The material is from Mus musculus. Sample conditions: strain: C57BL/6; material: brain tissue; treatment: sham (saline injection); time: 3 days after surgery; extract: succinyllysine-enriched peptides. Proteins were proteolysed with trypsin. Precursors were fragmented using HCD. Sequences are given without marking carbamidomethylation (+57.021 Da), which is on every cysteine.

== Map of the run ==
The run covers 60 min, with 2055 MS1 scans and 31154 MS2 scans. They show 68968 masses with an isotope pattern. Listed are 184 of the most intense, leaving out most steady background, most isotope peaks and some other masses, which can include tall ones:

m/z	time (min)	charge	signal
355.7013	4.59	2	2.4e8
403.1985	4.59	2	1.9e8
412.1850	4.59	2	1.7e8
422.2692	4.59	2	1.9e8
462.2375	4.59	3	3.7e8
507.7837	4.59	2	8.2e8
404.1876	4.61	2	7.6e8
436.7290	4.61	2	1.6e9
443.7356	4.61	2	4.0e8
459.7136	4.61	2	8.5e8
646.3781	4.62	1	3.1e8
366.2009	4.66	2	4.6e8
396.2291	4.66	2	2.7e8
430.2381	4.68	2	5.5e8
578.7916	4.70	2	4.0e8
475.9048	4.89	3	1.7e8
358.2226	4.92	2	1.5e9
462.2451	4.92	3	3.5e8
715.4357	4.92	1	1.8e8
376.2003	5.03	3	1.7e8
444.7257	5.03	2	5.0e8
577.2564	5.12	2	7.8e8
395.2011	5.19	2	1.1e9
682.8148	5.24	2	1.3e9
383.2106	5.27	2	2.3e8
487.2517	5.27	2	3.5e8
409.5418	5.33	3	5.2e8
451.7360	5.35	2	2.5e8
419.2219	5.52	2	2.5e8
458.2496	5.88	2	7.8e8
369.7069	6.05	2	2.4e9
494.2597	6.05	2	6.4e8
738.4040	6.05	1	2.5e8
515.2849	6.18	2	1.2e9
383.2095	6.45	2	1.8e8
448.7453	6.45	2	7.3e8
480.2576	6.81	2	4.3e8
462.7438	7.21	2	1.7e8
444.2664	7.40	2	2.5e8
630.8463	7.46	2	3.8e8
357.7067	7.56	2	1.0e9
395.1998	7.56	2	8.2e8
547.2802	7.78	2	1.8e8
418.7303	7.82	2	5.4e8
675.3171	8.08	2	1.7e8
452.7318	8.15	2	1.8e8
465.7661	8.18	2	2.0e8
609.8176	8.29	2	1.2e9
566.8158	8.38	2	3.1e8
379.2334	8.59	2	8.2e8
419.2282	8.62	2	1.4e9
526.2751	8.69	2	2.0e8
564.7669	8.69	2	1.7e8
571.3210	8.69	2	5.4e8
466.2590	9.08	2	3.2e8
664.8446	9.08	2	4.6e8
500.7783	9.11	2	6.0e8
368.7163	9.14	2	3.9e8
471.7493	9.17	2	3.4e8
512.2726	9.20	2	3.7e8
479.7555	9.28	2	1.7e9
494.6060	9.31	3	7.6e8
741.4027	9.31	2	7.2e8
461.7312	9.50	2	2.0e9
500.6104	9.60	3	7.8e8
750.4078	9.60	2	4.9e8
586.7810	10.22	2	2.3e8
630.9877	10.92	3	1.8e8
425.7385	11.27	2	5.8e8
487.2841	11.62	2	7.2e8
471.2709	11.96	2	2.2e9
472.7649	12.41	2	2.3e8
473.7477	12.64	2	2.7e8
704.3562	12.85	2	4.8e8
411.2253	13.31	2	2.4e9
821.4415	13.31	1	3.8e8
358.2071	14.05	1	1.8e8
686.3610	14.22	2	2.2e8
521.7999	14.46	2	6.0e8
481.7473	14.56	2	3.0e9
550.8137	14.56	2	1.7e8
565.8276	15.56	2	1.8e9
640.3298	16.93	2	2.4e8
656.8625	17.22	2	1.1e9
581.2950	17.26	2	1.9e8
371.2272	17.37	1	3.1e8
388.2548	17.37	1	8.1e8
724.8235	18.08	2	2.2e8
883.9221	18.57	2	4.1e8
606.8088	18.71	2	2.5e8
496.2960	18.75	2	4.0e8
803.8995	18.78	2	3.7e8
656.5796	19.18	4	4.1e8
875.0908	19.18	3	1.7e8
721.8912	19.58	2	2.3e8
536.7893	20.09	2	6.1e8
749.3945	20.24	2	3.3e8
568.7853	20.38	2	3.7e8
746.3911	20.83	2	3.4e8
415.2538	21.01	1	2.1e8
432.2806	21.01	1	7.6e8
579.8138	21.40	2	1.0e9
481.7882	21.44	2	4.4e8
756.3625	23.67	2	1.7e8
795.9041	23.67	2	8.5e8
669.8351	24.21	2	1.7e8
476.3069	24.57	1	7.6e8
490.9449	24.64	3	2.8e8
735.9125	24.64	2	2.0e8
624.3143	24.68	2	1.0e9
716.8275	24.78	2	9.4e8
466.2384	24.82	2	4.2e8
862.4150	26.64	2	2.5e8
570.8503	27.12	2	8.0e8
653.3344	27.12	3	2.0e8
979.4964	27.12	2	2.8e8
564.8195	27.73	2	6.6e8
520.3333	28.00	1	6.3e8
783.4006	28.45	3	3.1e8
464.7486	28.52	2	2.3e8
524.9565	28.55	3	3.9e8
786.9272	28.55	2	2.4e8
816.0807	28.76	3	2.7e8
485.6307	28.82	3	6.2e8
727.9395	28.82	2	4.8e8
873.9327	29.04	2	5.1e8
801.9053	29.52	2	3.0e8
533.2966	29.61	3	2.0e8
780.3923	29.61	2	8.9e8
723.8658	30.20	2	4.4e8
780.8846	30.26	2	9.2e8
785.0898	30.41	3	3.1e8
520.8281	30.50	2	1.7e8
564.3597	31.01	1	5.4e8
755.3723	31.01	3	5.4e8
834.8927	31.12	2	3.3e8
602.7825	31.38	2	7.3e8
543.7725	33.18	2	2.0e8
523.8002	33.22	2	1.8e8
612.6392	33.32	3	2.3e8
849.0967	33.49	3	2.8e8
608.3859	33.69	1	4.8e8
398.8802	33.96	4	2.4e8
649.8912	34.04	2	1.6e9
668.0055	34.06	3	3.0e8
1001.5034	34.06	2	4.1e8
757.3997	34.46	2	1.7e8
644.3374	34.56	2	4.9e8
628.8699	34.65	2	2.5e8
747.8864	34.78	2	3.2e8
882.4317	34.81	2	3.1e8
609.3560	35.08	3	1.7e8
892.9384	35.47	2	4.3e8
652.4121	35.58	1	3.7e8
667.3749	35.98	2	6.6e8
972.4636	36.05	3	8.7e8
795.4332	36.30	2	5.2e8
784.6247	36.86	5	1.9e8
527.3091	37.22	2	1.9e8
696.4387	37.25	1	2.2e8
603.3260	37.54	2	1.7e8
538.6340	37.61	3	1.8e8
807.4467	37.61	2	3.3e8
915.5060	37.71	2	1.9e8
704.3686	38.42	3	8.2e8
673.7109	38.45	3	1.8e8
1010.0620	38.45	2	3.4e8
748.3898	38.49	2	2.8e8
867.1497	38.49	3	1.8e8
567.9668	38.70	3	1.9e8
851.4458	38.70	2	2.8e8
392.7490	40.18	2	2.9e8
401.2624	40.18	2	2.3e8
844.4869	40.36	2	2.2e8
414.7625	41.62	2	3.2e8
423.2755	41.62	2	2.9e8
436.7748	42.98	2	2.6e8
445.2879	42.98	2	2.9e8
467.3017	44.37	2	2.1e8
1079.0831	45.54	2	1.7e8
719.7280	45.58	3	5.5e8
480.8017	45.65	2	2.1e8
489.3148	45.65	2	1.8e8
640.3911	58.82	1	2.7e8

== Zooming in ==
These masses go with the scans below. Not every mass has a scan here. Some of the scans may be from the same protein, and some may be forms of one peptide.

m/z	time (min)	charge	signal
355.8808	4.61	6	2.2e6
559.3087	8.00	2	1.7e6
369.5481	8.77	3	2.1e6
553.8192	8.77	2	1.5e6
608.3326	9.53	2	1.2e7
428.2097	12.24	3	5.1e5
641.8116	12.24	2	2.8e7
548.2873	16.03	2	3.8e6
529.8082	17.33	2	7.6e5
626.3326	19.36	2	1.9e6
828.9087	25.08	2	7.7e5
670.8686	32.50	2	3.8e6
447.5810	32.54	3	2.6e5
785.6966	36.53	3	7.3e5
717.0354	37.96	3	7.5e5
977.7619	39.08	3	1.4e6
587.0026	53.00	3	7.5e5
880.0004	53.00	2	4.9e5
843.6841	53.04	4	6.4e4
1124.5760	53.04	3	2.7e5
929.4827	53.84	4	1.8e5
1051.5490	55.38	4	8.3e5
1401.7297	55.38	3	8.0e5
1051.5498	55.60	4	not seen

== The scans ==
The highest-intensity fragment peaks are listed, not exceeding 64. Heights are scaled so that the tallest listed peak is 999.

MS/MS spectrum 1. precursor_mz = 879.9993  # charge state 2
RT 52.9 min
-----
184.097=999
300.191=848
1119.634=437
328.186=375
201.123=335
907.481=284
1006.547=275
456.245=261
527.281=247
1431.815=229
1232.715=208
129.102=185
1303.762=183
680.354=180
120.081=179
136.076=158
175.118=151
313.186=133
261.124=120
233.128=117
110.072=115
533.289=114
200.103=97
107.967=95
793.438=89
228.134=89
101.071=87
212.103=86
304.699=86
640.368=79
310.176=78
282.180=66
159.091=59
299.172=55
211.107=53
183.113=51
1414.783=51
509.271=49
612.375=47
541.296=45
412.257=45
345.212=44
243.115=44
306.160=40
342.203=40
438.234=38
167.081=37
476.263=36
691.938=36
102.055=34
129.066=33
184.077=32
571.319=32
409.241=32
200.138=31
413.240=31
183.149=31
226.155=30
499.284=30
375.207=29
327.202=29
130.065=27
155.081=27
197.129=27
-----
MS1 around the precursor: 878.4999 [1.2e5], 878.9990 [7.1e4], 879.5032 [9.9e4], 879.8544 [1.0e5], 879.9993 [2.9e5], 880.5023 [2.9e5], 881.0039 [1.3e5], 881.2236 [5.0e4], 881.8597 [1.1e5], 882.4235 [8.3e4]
Matches:
1. K(succ)VQAILVNIFGGIMR (99%)
Protein: Succinate--CoA ligase [ADP-forming] subunit beta, mitochondrial (Sucla2, Q9Z2I9)
Matched peaks: Imm-Q at 101.071; Imm-F at 120.081; y_1 at 175.118; int(QA) at 200.103; int(VQ-CO) at 200.138; a_1 at 201.123; int(VQ) at 228.134; int(VQA) at 299.172; a_2 at 300.191; y_2 at 306.160; b_2-H2O at 310.176; int(QAI) at 313.186; int(LVN) at 327.202; b_2 at 328.186; int(VQAI) at 412.257; b_3-H2O at 438.234; b_3 at 456.245; y_4 at 476.263; a_4 at 499.284; b_4-H2O at 509.271; b_4 at 527.281; y_5 at 533.289; a_5 at 612.375; b_5 at 640.368; y_6 at 680.354; y_7 at 793.438; y_8 at 907.481; y_9 at 1006.547; y_10 at 1119.634; y_11 at 1232.715; y_12 at 1303.762; y_13-NH3 at 1414.783; y_13 at 1431.815

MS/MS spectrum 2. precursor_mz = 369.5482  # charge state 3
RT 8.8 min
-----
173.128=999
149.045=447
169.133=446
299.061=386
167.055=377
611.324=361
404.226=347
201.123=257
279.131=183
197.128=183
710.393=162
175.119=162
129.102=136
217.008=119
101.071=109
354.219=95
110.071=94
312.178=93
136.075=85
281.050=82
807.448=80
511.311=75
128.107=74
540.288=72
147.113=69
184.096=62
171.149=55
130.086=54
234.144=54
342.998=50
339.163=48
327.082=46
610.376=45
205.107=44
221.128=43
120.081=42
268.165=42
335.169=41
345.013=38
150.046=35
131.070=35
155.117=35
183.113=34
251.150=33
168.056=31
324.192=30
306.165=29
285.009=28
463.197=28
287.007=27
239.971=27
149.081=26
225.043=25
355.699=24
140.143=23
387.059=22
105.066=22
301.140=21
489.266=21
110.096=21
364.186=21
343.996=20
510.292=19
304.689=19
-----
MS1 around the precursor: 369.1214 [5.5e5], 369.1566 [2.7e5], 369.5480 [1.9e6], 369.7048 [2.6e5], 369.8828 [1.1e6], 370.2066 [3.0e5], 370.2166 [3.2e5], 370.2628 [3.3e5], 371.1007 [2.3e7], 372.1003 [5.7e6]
Matches:
1. TVVPVAK(succ)HR (99%)
Protein: Ketimine reductase mu-crystallin (Crym, O54983)
Matched peaks: Imm-H at 110.071; a_2 at 173.128; y_1 at 175.119; b_2-H2O at 183.113; b_2 at 201.123; int(PVA) at 268.165; y_4++ at 306.165; y_2 at 312.178; y_5++ at 355.699; y_6++ at 404.226; y_3 at 540.288; y_4 at 611.324; y_5 at 710.393; y_6 at 807.448

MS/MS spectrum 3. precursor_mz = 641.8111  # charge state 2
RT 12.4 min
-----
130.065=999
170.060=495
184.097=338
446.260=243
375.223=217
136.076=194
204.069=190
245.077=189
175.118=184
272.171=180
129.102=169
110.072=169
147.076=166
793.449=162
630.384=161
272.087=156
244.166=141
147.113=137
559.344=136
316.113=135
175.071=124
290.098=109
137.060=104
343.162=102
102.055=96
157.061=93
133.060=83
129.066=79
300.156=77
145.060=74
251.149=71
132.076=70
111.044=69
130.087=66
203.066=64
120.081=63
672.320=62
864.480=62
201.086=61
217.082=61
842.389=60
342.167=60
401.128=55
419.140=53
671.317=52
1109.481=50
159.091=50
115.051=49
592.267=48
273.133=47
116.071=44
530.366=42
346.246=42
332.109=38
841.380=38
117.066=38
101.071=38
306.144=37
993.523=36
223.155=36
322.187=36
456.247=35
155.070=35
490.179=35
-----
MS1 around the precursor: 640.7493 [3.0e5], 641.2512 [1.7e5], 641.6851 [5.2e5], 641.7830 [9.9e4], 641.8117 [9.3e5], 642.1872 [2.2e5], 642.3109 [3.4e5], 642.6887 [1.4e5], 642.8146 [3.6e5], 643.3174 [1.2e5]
Matches:
1. SSDEAYAIAK(succ)K (99%)
Protein: Succinate--CoA ligase [ADP-forming] subunit beta, mitochondrial (Sucla2, Q9Z2I9)
Matched peaks: Imm-E at 102.055; y_1-H2O at 129.102; y_1-NH3 at 130.087; Imm-Y at 136.076; a_2 at 147.076; y_1 at 147.113; b_2-H2O at 157.061; b_2 at 175.071; b_3-H2O at 272.087; b_3 at 290.098; int(AYA) at 306.144; int(DEA) at 316.113; int(SDE) at 332.109; y_2 at 375.223; b_4-H2O at 401.128; b_4 at 419.140; y_3 at 446.260; b_5 at 490.179; y_4 at 559.344; y_5 at 630.384; y_6 at 793.449; y_7 at 864.480; y_8 at 993.523

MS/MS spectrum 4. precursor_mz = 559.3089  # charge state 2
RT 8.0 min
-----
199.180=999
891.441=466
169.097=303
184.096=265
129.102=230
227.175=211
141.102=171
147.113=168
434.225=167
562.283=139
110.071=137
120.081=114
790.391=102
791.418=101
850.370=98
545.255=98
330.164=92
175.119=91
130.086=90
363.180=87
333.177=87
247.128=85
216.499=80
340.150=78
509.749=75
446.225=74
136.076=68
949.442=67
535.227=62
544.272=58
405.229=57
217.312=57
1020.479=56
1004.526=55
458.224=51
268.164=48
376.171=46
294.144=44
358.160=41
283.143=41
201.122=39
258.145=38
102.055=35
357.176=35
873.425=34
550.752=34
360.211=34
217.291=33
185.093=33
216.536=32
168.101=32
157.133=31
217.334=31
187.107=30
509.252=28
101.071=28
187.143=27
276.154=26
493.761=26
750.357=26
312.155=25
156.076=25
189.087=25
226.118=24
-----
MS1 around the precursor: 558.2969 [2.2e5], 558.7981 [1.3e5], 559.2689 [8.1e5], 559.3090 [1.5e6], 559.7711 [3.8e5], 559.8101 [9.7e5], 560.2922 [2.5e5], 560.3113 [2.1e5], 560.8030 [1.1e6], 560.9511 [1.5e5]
Matches:
1. LITK(succ)QTGEK (99%)
Protein: Succinate--CoA ligase [ADP-forming] subunit beta, mitochondrial (Sucla2, Q9Z2I9)
Matched peaks: Imm-Q at 101.071; Imm-E at 102.055; y_1-H2O at 129.102; y_1-NH3 at 130.086; y_1 at 147.113; a_2 at 199.180; b_2 at 227.175; y_2-H2O at 258.145; y_2 at 276.154; int(TK(succ)-H2O) at 312.155; int(TK(succ)) at 330.164; y_3 at 333.177; int(K(succ)Q) at 357.176; y_4 at 434.225; y_7++ at 446.225; int(TK(succ)Q) at 458.224; y_8-H2O++ at 493.761; y_5-H2O at 544.272; y_5-NH3 at 545.255; y_5 at 562.283; y_6 at 790.391; y_7-H2O at 873.425; y_7 at 891.441; y_8 at 1004.526

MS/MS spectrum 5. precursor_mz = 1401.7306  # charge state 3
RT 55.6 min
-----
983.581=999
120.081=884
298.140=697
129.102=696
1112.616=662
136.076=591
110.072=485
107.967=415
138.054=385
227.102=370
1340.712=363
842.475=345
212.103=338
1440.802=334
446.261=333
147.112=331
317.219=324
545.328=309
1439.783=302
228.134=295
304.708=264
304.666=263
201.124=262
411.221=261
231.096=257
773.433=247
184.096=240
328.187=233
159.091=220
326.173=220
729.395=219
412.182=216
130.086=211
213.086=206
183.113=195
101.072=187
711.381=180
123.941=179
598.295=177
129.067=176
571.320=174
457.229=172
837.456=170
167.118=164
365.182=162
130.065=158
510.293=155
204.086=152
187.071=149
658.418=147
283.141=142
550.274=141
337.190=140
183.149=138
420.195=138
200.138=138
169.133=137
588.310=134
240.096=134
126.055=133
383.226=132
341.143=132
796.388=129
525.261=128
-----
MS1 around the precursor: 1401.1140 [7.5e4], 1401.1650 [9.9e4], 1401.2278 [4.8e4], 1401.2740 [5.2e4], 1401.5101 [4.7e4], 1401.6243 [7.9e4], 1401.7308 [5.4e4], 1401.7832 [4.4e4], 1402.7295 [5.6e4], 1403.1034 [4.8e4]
Matches:
1. SFQGPVLIGSAQGGVNIEDVAAENPEAIVK(succ)EPIDIVEGIK (90%)
Protein: Succinate--CoA ligase [ADP-forming] subunit beta, mitochondrial (Sucla2, Q9Z2I9)
Matched peaks: Imm-Q at 101.072; Imm-F at 120.081; y_1-H2O at 129.102; y_1-NH3 at 130.086; y_1 at 147.112; int(QGP) at 283.141; int(PEA) at 298.140; y_3 at 317.219; int(PID) at 326.173; int(DIV) at 328.187; int(ENP) at 341.143; int(PEAI) at 411.221; int(AENP) at 412.182; b_4 at 420.195; y_4 at 446.261; int(VK(succ)E) at 457.229; int(PEAIV) at 510.293; y_5 at 545.328; b_6-H2O at 598.295; y_6 at 658.418; b_7-H2O at 711.381; b_7 at 729.395; y_7 at 773.433; b_8 at 842.475; y_9 at 983.581; y_10 at 1112.616; y_11 at 1340.712; y_12 at 1439.783

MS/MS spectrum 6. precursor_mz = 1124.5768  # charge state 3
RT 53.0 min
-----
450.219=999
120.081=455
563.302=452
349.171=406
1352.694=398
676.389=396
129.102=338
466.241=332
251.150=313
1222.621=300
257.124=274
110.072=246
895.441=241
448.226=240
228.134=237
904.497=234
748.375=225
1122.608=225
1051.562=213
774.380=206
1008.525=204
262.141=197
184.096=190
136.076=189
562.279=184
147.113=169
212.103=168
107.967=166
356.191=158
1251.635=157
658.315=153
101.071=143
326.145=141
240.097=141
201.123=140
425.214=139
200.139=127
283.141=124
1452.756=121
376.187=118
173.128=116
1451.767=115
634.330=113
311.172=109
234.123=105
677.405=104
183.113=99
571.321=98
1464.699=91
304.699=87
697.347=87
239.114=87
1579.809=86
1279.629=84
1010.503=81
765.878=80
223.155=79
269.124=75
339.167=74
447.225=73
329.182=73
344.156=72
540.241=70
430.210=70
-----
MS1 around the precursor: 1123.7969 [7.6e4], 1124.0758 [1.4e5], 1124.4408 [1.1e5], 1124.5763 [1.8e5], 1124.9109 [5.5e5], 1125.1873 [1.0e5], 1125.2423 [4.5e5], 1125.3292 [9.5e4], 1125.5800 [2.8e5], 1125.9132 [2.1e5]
Matches:
1. LHGGTPANFLDVGGGATVQQVTEAFK(succ)LITSDK (99%)
Protein: Succinate--CoA ligase [ADP-forming] subunit beta, mitochondrial (Sucla2, Q9Z2I9)
Matched peaks: Imm-Q at 101.071; Imm-H at 110.072; Imm-F at 120.081; y_1-H2O at 129.102; y_1 at 147.113; int(TV-CO) at 173.128; int(TV-H2O) at 183.113; int(VQ-CO) at 200.139; int(TV) at 201.123; a_2 at 223.155; int(VQ) at 228.134; b_2 at 251.150; int(QQ) at 257.124; y_2 at 262.141; int(PAN) at 283.141; int(TVQ-H2O) at 311.172; int(TVQ) at 329.182; y_3 at 349.171; int(VQQ) at 356.191; int(FK(succ)) at 376.187; int(PANF) at 430.210; int(AFK(succ)) at 447.225; b_9++ at 448.226; y_4 at 450.219; b_5 at 466.241; b_11++ at 562.279; b_6 at 563.302; b_7 at 634.330; int(PANFLD) at 658.315; y_6 at 676.389; b_15++ at 697.347; b_8 at 748.375; b_17-H2O++ at 774.380; b_9 at 895.441; y_7 at 904.497; b_10 at 1008.525; b_21++ at 1010.503; y_8 at 1051.562; y_9 at 1122.608; b_12 at 1222.621; y_10 at 1251.635; b_13 at 1279.629; y_11 at 1352.694; y_12 at 1451.767; b_28-H2O++ at 1452.756; y_13 at 1579.809

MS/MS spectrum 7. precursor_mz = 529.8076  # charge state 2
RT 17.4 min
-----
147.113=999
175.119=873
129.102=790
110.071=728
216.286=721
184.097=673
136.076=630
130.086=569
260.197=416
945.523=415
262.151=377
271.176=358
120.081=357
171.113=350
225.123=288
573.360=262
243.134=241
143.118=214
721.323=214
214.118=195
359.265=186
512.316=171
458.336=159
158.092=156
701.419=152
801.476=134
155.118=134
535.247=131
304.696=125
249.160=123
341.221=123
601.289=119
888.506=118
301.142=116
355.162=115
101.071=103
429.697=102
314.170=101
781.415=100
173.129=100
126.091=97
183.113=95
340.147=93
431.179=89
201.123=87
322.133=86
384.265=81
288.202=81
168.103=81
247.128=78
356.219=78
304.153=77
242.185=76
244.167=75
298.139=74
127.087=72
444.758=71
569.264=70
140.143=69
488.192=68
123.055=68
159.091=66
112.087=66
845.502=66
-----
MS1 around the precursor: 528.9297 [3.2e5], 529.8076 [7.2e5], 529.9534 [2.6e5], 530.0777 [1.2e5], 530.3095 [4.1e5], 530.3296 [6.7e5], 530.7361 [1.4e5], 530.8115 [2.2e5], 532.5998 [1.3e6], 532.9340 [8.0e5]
Matches:
1. LGSK(succ)DVVIK (99%)
Protein: Succinate--CoA ligase [ADP-forming] subunit beta, mitochondrial (Sucla2, Q9Z2I9)
Matched peaks: y_1-H2O at 129.102; y_1-NH3 at 130.086; a_2 at 143.118; y_1 at 147.113; b_2 at 171.113; y_2-H2O at 242.185; y_2 at 260.197; b_5++ at 301.142; int(DVV) at 314.170; y_3 at 359.265; int(SK(succ)D) at 431.179; y_7++ at 444.758; y_4 at 458.336; y_5 at 573.360; b_5 at 601.289; b_7-H2O at 781.415; y_6 at 801.476; y_7 at 888.506; y_8 at 945.523

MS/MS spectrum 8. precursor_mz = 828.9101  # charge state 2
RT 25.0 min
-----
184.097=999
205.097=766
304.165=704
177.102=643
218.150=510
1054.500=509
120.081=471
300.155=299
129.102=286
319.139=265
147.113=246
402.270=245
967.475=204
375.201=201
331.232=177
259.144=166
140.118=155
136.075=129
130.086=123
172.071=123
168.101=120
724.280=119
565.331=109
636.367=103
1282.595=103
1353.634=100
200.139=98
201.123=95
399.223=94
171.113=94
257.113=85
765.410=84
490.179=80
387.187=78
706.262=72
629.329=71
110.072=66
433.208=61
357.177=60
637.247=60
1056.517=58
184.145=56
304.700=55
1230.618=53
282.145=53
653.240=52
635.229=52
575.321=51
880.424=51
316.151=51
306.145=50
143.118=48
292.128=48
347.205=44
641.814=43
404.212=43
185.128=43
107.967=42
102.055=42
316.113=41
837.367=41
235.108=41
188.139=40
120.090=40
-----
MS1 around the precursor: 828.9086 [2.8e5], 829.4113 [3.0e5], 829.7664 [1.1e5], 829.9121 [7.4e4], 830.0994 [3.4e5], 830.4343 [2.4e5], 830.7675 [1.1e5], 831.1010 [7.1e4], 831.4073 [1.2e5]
Matches:
1. GFVAK(succ)SSDEAYAIAK (99%)
Protein: Succinate--CoA ligase [ADP-forming] subunit beta, mitochondrial (Sucla2, Q9Z2I9)
Matched peaks: Imm-E at 102.055; Imm-F at 120.081; y_1-H2O at 129.102; y_1-NH3 at 130.086; Imm-Y at 136.075; int(VA-CO) at 143.118; y_1 at 147.113; int(VA) at 171.113; a_2 at 177.102; int(AI) at 185.128; y_2-H2O at 200.139; y_2-NH3 at 201.123; b_2 at 205.097; y_2 at 218.150; int(AY) at 235.108; int(AK(succ)) at 300.155; b_3 at 304.165; int(AYA) at 306.145; int(DEA) at 316.113; int(K(succ)S) at 316.151; y_3 at 331.232; a_4 at 347.205; b_4 at 375.201; int(AK(succ)S) at 387.187; int(VAK(succ)) at 399.223; y_4 at 402.270; y_5 at 565.331; y_6 at 636.367; y_11++ at 641.814; y_7 at 765.410; y_8 at 880.424; y_9 at 967.475; y_10 at 1054.500; y_11 at 1282.595; y_12 at 1353.634

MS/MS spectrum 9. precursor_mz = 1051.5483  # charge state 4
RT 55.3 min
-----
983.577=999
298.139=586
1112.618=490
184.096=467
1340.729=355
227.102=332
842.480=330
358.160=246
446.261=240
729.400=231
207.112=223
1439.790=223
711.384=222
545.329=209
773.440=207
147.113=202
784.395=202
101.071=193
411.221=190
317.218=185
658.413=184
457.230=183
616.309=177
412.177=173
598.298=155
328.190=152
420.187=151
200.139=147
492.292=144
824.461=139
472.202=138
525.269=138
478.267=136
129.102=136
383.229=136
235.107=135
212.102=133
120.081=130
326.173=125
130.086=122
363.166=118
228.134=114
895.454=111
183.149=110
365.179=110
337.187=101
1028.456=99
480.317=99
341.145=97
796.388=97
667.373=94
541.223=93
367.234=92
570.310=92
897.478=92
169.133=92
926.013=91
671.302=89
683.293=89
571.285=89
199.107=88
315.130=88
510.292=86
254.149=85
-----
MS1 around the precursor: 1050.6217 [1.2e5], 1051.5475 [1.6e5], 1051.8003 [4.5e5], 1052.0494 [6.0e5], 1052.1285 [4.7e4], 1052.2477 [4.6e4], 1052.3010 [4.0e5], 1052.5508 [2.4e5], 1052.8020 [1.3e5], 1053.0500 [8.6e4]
The same neutral mass as scan 5, at another charge and at about the same time. Recurring here: that scan's y_4, y_5, y_6, y_7, y_9, y_10, y_11 and y_12.
Matches:
1. SFQGPVLIGSAQGGVNIEDVAAENPEAIVK(succ)EPIDIVEGIK (90%)
Protein: Succinate--CoA ligase [ADP-forming] subunit beta, mitochondrial (Sucla2, Q9Z2I9)
Matched peaks: Imm-Q at 101.071; Imm-F at 120.081; y_1-H2O at 129.102; y_1-NH3 at 130.086; y_1 at 147.113; int(PE-CO) at 199.107; int(NI-CO) at 200.139; a_2 at 207.112; int(NP) at 212.102; int(PE) at 227.102; int(NI) at 228.134; b_2 at 235.107; int(GPV) at 254.149; int(PEA) at 298.139; int(AEN) at 315.130; y_3 at 317.218; int(PID) at 326.173; int(ENP) at 341.145; int(K(succ)E) at 358.160; b_3 at 363.166; int(GPVL) at 367.234; int(PEAI) at 411.221; b_4 at 420.187; y_4 at 446.261; int(VK(succ)E) at 457.230; int(NIED) at 472.202; int(PVLIG) at 480.317; y_9++ at 492.292; int(PEAIV) at 510.292; y_5 at 545.329; int(IVK(succ)E) at 570.310; b_6-H2O at 598.298; b_6 at 616.309; y_6 at 658.413; b_7-H2O at 711.384; y_7 at 773.440; b_8-H2O at 824.461; b_8 at 842.480; y_9 at 983.577; y_10 at 1112.618; y_11 at 1340.729; y_12 at 1439.790

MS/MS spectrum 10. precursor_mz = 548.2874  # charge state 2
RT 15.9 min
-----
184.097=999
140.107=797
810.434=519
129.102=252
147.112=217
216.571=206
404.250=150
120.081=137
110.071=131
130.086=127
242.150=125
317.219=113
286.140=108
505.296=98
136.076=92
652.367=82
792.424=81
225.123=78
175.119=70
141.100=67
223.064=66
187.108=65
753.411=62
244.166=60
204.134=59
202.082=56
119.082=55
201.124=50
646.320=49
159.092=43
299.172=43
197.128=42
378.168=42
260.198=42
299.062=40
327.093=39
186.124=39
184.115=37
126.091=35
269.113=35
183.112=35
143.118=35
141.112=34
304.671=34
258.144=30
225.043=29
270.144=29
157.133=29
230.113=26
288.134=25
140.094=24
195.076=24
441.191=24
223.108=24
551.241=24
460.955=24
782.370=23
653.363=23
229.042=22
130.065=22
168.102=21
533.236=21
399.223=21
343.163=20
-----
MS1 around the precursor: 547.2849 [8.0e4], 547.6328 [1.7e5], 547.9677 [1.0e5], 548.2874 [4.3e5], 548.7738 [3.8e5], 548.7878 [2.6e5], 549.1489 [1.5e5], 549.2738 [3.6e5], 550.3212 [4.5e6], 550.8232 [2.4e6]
Matches:
1. GK(succ)GTFTSGLK (99%)
Protein: Succinate--CoA ligase [ADP-forming] subunit beta, mitochondrial (Sucla2, Q9Z2I9)
Matched peaks: Imm-F at 120.081; y_1-H2O at 129.102; y_1-NH3 at 130.086; y_1 at 147.112; a_2 at 258.144; y_2 at 260.198; b_2-NH3 at 269.113; b_2 at 286.140; y_3 at 317.219; b_3 at 343.163; y_4 at 404.250; y_5 at 505.296; y_6 at 652.367; y_7 at 753.411; y_8-H2O at 792.424; y_8 at 810.434

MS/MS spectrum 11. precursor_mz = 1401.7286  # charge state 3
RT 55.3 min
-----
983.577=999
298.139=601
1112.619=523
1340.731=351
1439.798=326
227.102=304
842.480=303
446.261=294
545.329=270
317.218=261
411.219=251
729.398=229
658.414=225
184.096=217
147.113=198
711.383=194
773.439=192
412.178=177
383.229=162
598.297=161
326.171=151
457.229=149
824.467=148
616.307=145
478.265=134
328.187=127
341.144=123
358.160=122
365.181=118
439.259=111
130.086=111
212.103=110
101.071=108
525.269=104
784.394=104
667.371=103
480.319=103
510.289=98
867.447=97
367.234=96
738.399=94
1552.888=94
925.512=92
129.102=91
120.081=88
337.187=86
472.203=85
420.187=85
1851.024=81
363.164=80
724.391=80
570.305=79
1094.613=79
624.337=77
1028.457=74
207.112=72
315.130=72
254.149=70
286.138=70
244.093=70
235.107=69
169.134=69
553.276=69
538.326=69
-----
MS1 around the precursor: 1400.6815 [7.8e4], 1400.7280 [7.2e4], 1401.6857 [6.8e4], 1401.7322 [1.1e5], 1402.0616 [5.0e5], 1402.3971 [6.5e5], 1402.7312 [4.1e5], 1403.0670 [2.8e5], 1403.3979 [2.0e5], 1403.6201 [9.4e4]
Same neutral mass as scan 9, at another charge and at about the same time. Recurring here: scan 9's y_4, y_5, y_6, y_7, y_9, y_10, y_11 and y_12.
Matches:
1. SFQGPVLIGSAQGGVNIEDVAAENPEAIVK(succ)EPIDIVEGIK (90%)
Protein: Succinate--CoA ligase [ADP-forming] subunit beta, mitochondrial (Sucla2, Q9Z2I9)
Matched peaks: Imm-Q at 101.071; Imm-F at 120.081; y_1-H2O at 129.102; y_1-NH3 at 130.086; y_1 at 147.113; a_2 at 207.112; int(NP) at 212.103; int(PE) at 227.102; b_2 at 235.107; int(EN) at 244.093; int(GPV) at 254.149; int(DVA) at 286.138; int(PEA) at 298.139; int(AEN) at 315.130; y_3 at 317.218; int(PID) at 326.171; int(VK(succ)) at 328.187; int(ENP) at 341.144; int(K(succ)E) at 358.160; b_3 at 363.164; int(GPVL) at 367.234; b_4 at 420.187; y_4 at 446.261; int(VK(succ)E) at 457.229; int(NIED) at 472.203; int(PVLIG) at 480.319; int(PEAIV) at 510.289; int(PIDIV) at 538.326; y_5 at 545.329; b_6-H2O at 598.297; b_6 at 616.307; y_6 at 658.414; b_7-H2O at 711.383; b_7 at 729.398; int(PEAIVK(succ)) at 738.399; y_7 at 773.439; b_8-H2O at 824.467; b_8 at 842.480; y_16++ at 925.512; y_9 at 983.577; y_10-H2O at 1094.613; y_10 at 1112.619; y_11 at 1340.731; y_12 at 1439.798; y_13 at 1552.888

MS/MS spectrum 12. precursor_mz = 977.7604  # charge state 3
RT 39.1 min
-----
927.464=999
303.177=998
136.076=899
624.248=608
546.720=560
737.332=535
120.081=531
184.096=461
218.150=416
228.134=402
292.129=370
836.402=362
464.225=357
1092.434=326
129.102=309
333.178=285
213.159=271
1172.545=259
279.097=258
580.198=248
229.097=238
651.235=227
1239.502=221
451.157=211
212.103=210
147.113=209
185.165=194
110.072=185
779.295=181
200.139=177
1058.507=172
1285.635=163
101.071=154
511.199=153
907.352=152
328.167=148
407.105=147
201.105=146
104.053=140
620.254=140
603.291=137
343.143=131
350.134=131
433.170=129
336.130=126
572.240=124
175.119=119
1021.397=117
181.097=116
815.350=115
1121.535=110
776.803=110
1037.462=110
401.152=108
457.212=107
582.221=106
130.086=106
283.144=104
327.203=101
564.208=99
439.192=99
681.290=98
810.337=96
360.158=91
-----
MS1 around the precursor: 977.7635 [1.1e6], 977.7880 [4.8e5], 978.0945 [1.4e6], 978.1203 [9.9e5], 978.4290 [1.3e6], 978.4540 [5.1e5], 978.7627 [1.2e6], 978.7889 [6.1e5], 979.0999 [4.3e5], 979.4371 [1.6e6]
Matches:
1. YDATMVEINPMVEDSDGK(succ)VLCMDAK (99%)
Protein: Succinate--CoA ligase [ADP-forming] subunit beta, mitochondrial (Sucla2, Q9Z2I9)
Matched peaks: Imm-M at 104.053; y_1-H2O at 129.102; y_1-NH3 at 130.086; Imm-Y at 136.076; y_1 at 147.113; y_2-H2O at 200.139; y_2 at 218.150; b_2 at 279.097; int(PMV) at 328.167; y_3 at 333.178; int(NPM) at 343.143; b_3 at 350.134; int(MVE) at 360.158; int(CMD) at 407.105; b_4-H2O at 433.170; int(PMVE) at 457.212; b_5-H2O at 564.208; int(PMVED) at 572.240; b_5 at 582.221; y_5 at 624.248; b_6 at 681.290; y_6 at 737.332; b_7 at 810.337; y_7 at 836.402; b_9 at 1037.462; y_9 at 1121.535

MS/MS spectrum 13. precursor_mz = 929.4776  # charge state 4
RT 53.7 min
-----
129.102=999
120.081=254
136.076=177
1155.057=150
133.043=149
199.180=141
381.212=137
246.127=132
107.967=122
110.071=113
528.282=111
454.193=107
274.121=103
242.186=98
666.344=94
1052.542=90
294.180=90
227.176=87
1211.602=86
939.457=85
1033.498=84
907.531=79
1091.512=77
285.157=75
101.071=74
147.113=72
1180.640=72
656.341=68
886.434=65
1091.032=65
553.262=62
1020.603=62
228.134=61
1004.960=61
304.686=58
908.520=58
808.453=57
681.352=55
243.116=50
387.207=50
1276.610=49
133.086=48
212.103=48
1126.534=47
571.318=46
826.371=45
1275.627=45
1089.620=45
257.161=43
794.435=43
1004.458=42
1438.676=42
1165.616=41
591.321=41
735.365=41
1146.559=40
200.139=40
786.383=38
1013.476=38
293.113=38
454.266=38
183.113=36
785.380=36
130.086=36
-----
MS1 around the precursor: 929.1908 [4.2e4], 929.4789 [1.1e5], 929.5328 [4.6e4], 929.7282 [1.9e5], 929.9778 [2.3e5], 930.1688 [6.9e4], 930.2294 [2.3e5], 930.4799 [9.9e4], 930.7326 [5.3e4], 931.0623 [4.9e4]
Matches:
1. LLKPPGSDVLCILGAGVQAYSHYEIFTEQFSFK (99%)
Protein: Ketimine reductase mu-crystallin (Crym, O54983)
Matched peaks: Imm-Q at 101.071; Imm-H at 110.071; Imm-F at 120.081; y_1-H2O at 129.102; y_1-NH3 at 130.086; Imm-C(cam) at 133.043; Imm-Y at 136.076; y_1 at 147.113; a_2 at 199.180; b_2 at 227.176; int(AGV) at 228.134; int(GVQ) at 285.157; y_2 at 294.180; y_3 at 381.212; int(LCI) at 387.207; int(PPGSD) at 454.193; b_9++ at 454.266; y_4 at 528.282; int(PPGSDV) at 553.262; y_5 at 656.341; y_6 at 785.380; b_8 at 808.453; y_7 at 886.434; b_9 at 907.531; y_16-NH3++ at 1004.458; y_16-NH3++ isotope at 1004.960; b_10 at 1020.603; y_8 at 1033.498; y_18++ at 1091.032; y_19++ at 1126.534; y_20++ at 1155.057; b_11 at 1180.640; y_21++ at 1211.602; y_10 at 1275.627; y_11 at 1438.676

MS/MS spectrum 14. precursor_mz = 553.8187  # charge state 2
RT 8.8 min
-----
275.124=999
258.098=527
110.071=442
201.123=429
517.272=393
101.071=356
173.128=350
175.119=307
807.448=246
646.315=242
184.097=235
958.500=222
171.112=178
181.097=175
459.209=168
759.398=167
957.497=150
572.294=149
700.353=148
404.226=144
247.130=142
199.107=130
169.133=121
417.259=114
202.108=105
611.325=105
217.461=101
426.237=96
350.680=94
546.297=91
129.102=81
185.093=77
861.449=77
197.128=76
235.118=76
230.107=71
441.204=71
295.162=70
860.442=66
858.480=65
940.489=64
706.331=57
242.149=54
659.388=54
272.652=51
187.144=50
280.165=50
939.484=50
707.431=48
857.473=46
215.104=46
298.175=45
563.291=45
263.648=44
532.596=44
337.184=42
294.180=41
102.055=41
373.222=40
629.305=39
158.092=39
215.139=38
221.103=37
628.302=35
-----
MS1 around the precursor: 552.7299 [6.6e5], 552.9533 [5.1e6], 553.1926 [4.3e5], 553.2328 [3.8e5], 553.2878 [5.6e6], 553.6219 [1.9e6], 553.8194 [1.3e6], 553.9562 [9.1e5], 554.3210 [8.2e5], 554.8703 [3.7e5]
Same neutral mass as scan 2, in a different charge state and at about the same time. Recurring here: scan 2's b_2, y_1, y_4, y_6 and y_6++.
Matches:
1. TVVPVAK(succ)HR (98%)
Protein: Ketimine reductase mu-crystallin (Crym, O54983)
Matched peaks: Imm-H at 110.071; y_1-NH3 at 158.092; a_2 at 173.128; y_1 at 175.119; b_2 at 201.123; y_6++ at 404.226; y_4 at 611.325; y_6 at 807.448

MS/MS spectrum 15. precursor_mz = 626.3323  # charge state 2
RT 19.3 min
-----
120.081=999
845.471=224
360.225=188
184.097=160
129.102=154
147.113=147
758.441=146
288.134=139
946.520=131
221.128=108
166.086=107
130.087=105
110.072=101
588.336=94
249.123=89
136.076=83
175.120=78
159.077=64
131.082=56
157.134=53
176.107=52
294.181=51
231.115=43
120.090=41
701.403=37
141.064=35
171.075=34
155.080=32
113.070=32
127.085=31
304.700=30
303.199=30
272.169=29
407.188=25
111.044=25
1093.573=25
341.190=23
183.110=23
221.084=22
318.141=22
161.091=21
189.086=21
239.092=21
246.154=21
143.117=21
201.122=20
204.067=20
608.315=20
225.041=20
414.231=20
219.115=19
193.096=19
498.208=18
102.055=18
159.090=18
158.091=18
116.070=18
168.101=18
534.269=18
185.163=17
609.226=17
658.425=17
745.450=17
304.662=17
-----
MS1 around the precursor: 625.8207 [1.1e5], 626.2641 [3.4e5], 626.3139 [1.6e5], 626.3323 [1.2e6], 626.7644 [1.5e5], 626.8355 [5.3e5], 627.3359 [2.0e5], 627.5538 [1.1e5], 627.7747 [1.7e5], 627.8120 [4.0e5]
Matches:
1. GTFTSGLK(succ)GGVK (99%)
Protein: Succinate--CoA ligase [ADP-forming] subunit beta, mitochondrial (Sucla2, Q9Z2I9)
Matched peaks: Imm-F at 120.081; y_1-H2O at 129.102; y_1-NH3 at 130.087; a_2 at 131.082; b_2-H2O at 141.064; y_1 at 147.113; b_2 at 159.077; int(TS-CO) at 161.091; int(TS-H2O) at 171.075; int(TS) at 189.086; int(TF-CO) at 221.128; int(TF-H2O) at 231.115; int(TF) at 249.123; b_3-H2O at 288.134; y_3 at 303.199; y_4 at 360.225; b_4 at 407.188; y_8-H2O++ at 414.231; y_5 at 588.336; y_7 at 758.441; y_8 at 845.471; y_9 at 946.520

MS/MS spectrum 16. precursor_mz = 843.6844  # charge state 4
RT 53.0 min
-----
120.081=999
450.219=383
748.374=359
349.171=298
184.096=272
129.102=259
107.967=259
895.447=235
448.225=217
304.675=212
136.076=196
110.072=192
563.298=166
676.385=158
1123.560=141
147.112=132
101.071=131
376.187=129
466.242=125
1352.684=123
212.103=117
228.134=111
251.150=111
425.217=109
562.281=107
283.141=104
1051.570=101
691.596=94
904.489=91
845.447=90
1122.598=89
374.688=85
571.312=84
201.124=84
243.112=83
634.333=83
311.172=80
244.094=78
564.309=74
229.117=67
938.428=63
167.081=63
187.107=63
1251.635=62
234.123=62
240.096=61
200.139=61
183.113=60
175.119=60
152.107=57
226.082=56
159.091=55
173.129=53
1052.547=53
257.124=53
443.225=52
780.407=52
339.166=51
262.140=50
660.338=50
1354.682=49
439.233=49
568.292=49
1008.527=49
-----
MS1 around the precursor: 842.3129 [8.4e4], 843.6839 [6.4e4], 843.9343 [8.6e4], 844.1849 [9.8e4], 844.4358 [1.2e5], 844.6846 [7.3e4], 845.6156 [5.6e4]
Same neutral mass as scan 6, in a different charge state and at about the same time. Shared peaks include that scan's y_3, y_4, y_6, y_7, y_8, y_9, y_10 and y_11.
Matches:
1. LHGGTPANFLDVGGGATVQQVTEAFK(succ)LITSDK (99%)
Protein: Succinate--CoA ligase [ADP-forming] subunit beta, mitochondrial (Sucla2, Q9Z2I9)
Matched peaks: Imm-Q at 101.071; Imm-H at 110.072; Imm-F at 120.081; y_1-H2O at 129.102; y_1 at 147.112; int(TV-CO) at 173.129; int(TV-H2O) at 183.113; int(VQ-CO) at 200.139; int(TV) at 201.124; int(VQ) at 228.134; int(LD) at 229.117; b_2 at 251.150; int(QQ) at 257.124; y_2 at 262.140; int(PAN) at 283.141; y_3 at 349.171; b_8++ at 374.688; int(FK(succ)) at 376.187; b_9++ at 448.225; y_4 at 450.219; b_5 at 466.242; b_11++ at 562.281; b_6 at 563.298; b_7 at 634.333; y_17+++ at 660.338; y_6 at 676.385; b_8 at 748.374; y_14-H2O++ at 845.447; b_9 at 895.447; y_7 at 904.489; b_10 at 1008.527; y_8 at 1051.570; b_22-NH3++ at 1052.547; y_9 at 1122.598; b_11 at 1123.560; y_10 at 1251.635; y_11 at 1352.684

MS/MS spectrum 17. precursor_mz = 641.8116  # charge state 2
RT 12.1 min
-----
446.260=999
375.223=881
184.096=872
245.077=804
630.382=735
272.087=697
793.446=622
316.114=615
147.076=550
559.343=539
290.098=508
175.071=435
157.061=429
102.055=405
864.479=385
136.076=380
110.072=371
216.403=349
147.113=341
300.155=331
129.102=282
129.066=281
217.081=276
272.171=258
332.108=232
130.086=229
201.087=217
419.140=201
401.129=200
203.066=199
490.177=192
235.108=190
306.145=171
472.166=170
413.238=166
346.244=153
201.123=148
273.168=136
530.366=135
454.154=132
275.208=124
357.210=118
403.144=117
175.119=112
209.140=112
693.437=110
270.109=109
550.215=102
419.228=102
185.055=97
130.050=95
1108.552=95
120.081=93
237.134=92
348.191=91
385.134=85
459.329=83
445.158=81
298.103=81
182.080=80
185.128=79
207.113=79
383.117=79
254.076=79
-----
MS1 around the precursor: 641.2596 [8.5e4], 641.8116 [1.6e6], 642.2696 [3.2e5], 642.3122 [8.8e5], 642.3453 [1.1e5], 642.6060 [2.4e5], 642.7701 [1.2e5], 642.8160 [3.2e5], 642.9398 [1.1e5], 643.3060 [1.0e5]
Same precursor as scan 3 and at about the same time. Shared peaks include scan 3's b_5, y_1, y_2, y_3, y_4, y_5, y_6 and y_7.
Matches:
1. SSDEAYAIAK(succ)K (99%)
Protein: Succinate--CoA ligase [ADP-forming] subunit beta, mitochondrial (Sucla2, Q9Z2I9)
Matched peaks: Imm-E at 102.055; y_1-H2O at 129.102; y_1-NH3 at 130.086; Imm-Y at 136.076; a_2 at 147.076; y_1 at 147.113; b_2-H2O at 157.061; b_2 at 175.071; int(SD-H2O) at 185.055; int(AI) at 185.128; int(EA) at 201.087; int(SD) at 203.066; int(AY-CO) at 207.113; int(DE-CO) at 217.081; int(AY) at 235.108; int(DE) at 245.077; b_3-H2O at 272.087; b_3 at 290.098; int(DEA-H2O) at 298.103; int(AK(succ)) at 300.155; int(AYA) at 306.145; int(DEA) at 316.114; int(SDE) at 332.108; int(YAI) at 348.191; y_2-H2O at 357.210; y_2 at 375.223; b_4-H2O at 401.129; int(SDEA) at 403.144; int(IAK(succ)) at 413.238; b_4 at 419.140; int(AYAI) at 419.228; y_3 at 446.260; b_5-H2O at 472.166; b_5 at 490.177; y_4 at 559.343; y_5 at 630.382; y_6 at 793.446; y_7 at 864.479; y_9 at 1108.552

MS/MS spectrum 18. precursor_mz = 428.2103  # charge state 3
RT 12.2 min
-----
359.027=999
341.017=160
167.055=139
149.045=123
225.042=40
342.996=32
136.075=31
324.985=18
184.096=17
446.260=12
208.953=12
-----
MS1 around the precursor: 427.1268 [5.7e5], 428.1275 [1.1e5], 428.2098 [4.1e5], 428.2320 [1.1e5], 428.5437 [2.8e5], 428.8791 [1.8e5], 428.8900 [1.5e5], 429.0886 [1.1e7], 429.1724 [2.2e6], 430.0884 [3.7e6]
Matches:
1. SSDEAYAIAK(succ)K (45%)
2. SSDEAYAIAKK(succ) (15%)
3. other (40%)
The doubt is over which residue is modified.
Protein: Succinate--CoA ligase [ADP-forming] subunit beta, mitochondrial (Sucla2, Q9Z2I9), if the peptide is right
Matched peaks (top candidate): Imm-Y at 136.075; y_3 at 446.260

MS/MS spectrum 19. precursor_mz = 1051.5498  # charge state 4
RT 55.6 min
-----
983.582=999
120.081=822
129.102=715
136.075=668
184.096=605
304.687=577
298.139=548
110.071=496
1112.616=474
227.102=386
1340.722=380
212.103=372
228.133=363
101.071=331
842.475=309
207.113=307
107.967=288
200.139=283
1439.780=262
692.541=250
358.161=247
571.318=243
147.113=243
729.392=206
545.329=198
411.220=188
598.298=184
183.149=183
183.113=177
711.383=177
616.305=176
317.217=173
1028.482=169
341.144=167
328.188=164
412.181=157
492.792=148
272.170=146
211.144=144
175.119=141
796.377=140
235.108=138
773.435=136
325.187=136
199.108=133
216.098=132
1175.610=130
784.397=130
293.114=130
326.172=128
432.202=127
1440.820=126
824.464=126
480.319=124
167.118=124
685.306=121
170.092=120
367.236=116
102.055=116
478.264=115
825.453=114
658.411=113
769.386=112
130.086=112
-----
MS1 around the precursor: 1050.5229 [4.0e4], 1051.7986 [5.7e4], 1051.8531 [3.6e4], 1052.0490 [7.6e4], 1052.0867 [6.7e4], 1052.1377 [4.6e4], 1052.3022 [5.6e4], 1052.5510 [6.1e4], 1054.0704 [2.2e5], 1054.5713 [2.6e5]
Same neutral mass as scan 5, at another charge and at about the same time. Shared peaks include that scan's y_3, y_5, y_6, y_7, y_9, y_10, y_11 and y_12.
Matches:
1. SFQGPVLIGSAQGGVNIEDVAAENPEAIVK(succ)EPIDIVEGIK (90%)
Protein: Succinate--CoA ligase [ADP-forming] subunit beta, mitochondrial (Sucla2, Q9Z2I9)
Matched peaks: Imm-Q at 101.071; Imm-E at 102.055; Imm-F at 120.081; y_1-H2O at 129.102; y_1-NH3 at 130.086; y_1 at 147.113; a_2 at 207.113; int(GSA) at 216.098; b_2 at 235.108; int(PEA) at 298.139; y_3 at 317.217; int(PID) at 326.172; int(DIV) at 328.188; int(ENP) at 341.144; int(IED) at 358.161; int(GPVL) at 367.236; int(PEAI) at 411.220; int(AENP) at 412.181; int(PVLIG) at 480.319; y_5 at 545.329; b_6-H2O at 598.298; b_6 at 616.305; y_6 at 658.411; b_7-H2O at 711.383; b_7 at 729.392; y_7 at 773.435; b_8-H2O at 824.464; b_8-NH3 at 825.453; b_8 at 842.475; y_9 at 983.582; y_10 at 1112.616; y_11 at 1340.722; y_12 at 1439.780

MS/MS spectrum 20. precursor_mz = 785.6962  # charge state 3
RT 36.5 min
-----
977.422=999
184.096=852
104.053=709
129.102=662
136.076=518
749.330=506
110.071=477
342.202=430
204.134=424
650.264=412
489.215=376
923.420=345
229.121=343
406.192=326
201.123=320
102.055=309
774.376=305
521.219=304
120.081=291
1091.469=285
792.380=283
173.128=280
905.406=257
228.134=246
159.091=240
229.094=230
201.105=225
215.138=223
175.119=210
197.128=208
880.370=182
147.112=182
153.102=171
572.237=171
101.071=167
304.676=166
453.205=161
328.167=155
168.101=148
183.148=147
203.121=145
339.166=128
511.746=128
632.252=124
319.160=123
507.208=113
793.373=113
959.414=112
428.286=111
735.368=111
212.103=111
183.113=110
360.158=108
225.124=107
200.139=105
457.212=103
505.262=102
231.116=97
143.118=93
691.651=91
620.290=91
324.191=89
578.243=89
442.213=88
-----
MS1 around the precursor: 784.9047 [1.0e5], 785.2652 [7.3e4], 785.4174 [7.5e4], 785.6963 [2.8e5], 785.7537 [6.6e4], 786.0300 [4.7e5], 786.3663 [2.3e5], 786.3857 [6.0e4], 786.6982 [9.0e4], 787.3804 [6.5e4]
Matches:
1. LK(succ)YDATMVEINPMVEDSDGK (90%)
Protein: Succinate--CoA ligase [ADP-forming] subunit beta, mitochondrial (Sucla2, Q9Z2I9)
Matched peaks: Imm-E at 102.055; Imm-M at 104.053; y_1-H2O at 129.102; Imm-Y at 136.076; y_1 at 147.112; int(IN-CO) at 200.139; int(MV-CO) at 203.121; y_2 at 204.134; int(NP) at 212.103; int(IN) at 228.134; int(MV) at 231.116; y_3 at 319.160; b_2-H2O at 324.191; int(PMV) at 328.167; b_2 at 342.202; int(MVE) at 360.158; y_4 at 406.192; int(NPMV) at 442.213; b_7-H2O++ at 453.205; int(PMVE) at 457.212; y_9++ at 489.215; b_3 at 505.262; int(K(succ)YD) at 507.208; b_8++ at 511.746; y_5 at 521.219; int(PMVED) at 572.237; int(K(succ)YDA) at 578.243; b_4 at 620.290; y_6-H2O at 632.252; y_6 at 650.264; y_7 at 749.330; b_6 at 792.380; y_8 at 880.370; b_7-H2O at 905.406; b_7 at 923.420; y_9-H2O at 959.414; y_9 at 977.422; y_10 at 1091.469

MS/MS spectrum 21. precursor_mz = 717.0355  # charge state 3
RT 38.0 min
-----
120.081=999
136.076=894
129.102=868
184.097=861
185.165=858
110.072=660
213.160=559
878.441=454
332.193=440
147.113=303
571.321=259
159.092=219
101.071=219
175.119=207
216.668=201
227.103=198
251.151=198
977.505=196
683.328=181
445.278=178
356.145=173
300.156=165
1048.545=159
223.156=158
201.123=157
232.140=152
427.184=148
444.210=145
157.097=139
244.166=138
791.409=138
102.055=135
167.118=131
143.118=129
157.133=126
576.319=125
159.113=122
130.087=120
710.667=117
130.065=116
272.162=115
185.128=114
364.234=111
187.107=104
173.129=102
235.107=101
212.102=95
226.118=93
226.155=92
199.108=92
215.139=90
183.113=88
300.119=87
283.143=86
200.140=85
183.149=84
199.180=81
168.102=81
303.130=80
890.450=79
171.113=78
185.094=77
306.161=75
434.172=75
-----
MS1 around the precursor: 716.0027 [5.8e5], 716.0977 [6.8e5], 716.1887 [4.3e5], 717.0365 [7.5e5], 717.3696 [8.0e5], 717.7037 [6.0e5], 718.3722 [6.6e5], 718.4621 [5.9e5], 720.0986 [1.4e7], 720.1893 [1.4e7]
Matches:
1. IVFSPEEAK(succ)AVSSQMIGQK (99%)
Protein: Succinate--CoA ligase [ADP-forming] subunit beta, mitochondrial (Sucla2, Q9Z2I9)
Matched peaks: Imm-Q at 101.071; Imm-E at 102.055; Imm-F at 120.081; y_1-H2O at 129.102; y_1-NH3 at 130.087; y_1 at 147.113; a_2 at 185.165; b_2 at 213.160; int(SSQ) at 303.130; y_3 at 332.193; int(PEE) at 356.145; int(PEEA) at 427.184; int(SSQM) at 434.172; y_4 at 445.278; y_5 at 576.319; y_7 at 791.409; y_8 at 878.441; y_9 at 977.505; y_10 at 1048.545

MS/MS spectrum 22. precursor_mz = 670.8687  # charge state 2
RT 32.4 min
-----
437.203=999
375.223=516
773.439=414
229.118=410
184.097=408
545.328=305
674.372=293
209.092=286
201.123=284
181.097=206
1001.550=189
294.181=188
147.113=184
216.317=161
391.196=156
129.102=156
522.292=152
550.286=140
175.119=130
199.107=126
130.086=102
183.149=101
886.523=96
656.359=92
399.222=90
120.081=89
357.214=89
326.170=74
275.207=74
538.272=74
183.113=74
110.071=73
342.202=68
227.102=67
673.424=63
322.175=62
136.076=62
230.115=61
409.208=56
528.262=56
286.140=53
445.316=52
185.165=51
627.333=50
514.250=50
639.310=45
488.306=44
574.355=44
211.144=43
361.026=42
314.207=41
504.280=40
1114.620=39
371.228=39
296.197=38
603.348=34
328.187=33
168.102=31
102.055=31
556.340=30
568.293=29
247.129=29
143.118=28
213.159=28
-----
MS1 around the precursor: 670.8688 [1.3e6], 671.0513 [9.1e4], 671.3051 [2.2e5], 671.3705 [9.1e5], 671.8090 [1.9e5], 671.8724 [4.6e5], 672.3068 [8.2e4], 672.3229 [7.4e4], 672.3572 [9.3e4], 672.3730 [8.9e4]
Matches:
1. EPIDIVEGIK(succ)K (99%)
Protein: Succinate--CoA ligase [ADP-forming] subunit beta, mitochondrial (Sucla2, Q9Z2I9)
Matched peaks: a_1 at 102.055; y_1-H2O at 129.102; y_1-NH3 at 130.086; y_1 at 147.113; int(PI-CO) at 183.149; int(IV-CO) at 185.165; a_2 at 199.107; int(ID-CO) at 201.123; b_2-H2O at 209.092; int(PI) at 211.144; int(IV) at 213.159; b_2 at 227.102; int(ID) at 229.118; int(VEG) at 286.140; int(IK(succ)-CO) at 314.207; b_3-H2O at 322.175; int(PID) at 326.170; int(DIV) at 328.187; int(IK(succ)) at 342.202; y_2-H2O at 357.214; y_2 at 375.223; int(GIK(succ)) at 399.222; b_4-H2O at 437.203; y_3 at 488.306; int(EGIK(succ)) at 528.262; y_4 at 545.328; b_5-H2O at 550.286; b_5 at 568.293; y_5-H2O at 656.359; y_5 at 674.372; y_6 at 773.439; y_7 at 886.523; y_8 at 1001.550

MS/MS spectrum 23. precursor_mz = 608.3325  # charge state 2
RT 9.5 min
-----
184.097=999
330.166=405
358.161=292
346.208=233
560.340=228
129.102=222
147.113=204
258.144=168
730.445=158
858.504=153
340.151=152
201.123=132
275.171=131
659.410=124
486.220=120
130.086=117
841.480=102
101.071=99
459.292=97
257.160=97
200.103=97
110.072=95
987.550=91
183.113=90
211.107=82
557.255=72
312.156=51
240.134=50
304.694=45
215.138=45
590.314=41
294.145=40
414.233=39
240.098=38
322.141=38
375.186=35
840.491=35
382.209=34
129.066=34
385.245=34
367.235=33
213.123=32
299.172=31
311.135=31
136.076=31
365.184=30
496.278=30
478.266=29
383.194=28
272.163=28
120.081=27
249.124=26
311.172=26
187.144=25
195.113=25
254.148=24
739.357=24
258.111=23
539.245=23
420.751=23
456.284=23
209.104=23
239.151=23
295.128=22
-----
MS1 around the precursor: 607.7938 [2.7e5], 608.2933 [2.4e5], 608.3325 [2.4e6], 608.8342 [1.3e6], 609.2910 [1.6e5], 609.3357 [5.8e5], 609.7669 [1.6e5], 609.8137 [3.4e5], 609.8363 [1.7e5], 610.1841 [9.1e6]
Matches:
1. K(succ)EQAVTLAQK (99%)
Protein: Succinate--CoA ligase [ADP-forming] subunit beta, mitochondrial (Sucla2, Q9Z2I9)
Matched peaks: Imm-Q at 101.071; y_1-H2O at 129.102; y_1-NH3 at 130.086; y_1 at 147.113; int(TL-CO) at 187.144; int(QA) at 200.103; a_1 at 201.123; int(TL) at 215.138; int(EQ-H2O) at 240.098; y_2-H2O at 257.160; int(EQ) at 258.111; y_2-NH3 at 258.144; y_5-NH3++ at 272.163; y_2 at 275.171; int(QAV) at 299.172; a_2 at 330.166; b_2-H2O at 340.151; y_3 at 346.208; b_2 at 358.161; int(AVTL) at 385.245; int(TLAQ) at 414.233; y_8-H2O++ at 420.751; y_4 at 459.292; b_3 at 486.220; b_4-H2O at 539.245; b_4 at 557.255; y_5 at 560.340; y_6 at 659.410; y_7 at 730.445; b_6-H2O at 739.357; y_8-H2O at 840.491; y_8-NH3 at 841.480; y_8 at 858.504; y_9 at 987.550

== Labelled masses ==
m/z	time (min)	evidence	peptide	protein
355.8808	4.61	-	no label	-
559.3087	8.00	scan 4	LITK(succ)QTGEK	Sucla2
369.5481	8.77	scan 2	TVVPVAK(succ)HR	Crym
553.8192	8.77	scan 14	TVVPVAK(succ)HR	Crym
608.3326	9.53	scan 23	K(succ)EQAVTLAQK	Sucla2
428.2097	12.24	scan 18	SSDEAYAIAK(succ)K (only a guess)	Sucla2, if the peptide is right
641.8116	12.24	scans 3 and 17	SSDEAYAIAK(succ)K	Sucla2
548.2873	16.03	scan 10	GK(succ)GTFTSGLK	Sucla2
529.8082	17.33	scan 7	LGSK(succ)DVVIK	Sucla2
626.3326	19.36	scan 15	GTFTSGLK(succ)GGVK	Sucla2
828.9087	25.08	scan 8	GFVAK(succ)SSDEAYAIAK	Sucla2
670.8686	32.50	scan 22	EPIDIVEGIK(succ)K	Sucla2
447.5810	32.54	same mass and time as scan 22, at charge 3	EPIDIVEGIK(succ)K	Sucla2
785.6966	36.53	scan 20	LK(succ)YDATMVEINPMVEDSDGK	Sucla2
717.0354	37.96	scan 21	IVFSPEEAK(succ)AVSSQMIGQK	Sucla2
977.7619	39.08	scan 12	YDATMVEINPMVEDSDGK(succ)VLCMDAK	Sucla2
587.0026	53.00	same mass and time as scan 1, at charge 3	K(succ)VQAILVNIFGGIMR	Sucla2
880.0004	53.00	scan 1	K(succ)VQAILVNIFGGIMR	Sucla2
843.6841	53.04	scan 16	LHGGTPANFLDVGGGATVQQVTEAFK(succ)LITSDK	Sucla2
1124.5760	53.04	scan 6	LHGGTPANFLDVGGGATVQQVTEAFK(succ)LITSDK	Sucla2
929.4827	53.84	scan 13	LLKPPGSDVLCILGAGVQAYSHYEIFTEQFSFK	Crym
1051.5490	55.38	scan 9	SFQGPVLIGSAQGGVNIEDVAAENPEAIVK(succ)EPIDIVEGIK	Sucla2
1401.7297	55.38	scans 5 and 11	SFQGPVLIGSAQGGVNIEDVAAENPEAIVK(succ)EPIDIVEGIK	Sucla2
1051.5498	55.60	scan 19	SFQGPVLIGSAQGGVNIEDVAAENPEAIVK(succ)EPIDIVEGIK	Sucla2

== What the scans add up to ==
- Scans 1, 3, 4, 5, 6, 7, 8, 9, 10, 11, 12, 15, 16, 17, 19, 20, 21, 22 and 23: 14 peptides of Succinate--CoA ligase [ADP-forming] subunit beta, mitochondrial (Sucla2, Q9Z2I9). These scans cover residues 74-98, 107-148, 176-225, 248-274 and 337-383 of its 463 residues. Scan 18 may belong here too.
- Scans 2, 13 and 14: 2 peptides of Ketimine reductase mu-crystallin (Crym, O54983). These scans cover residues 48-56 and 129-161 of its 313 residues.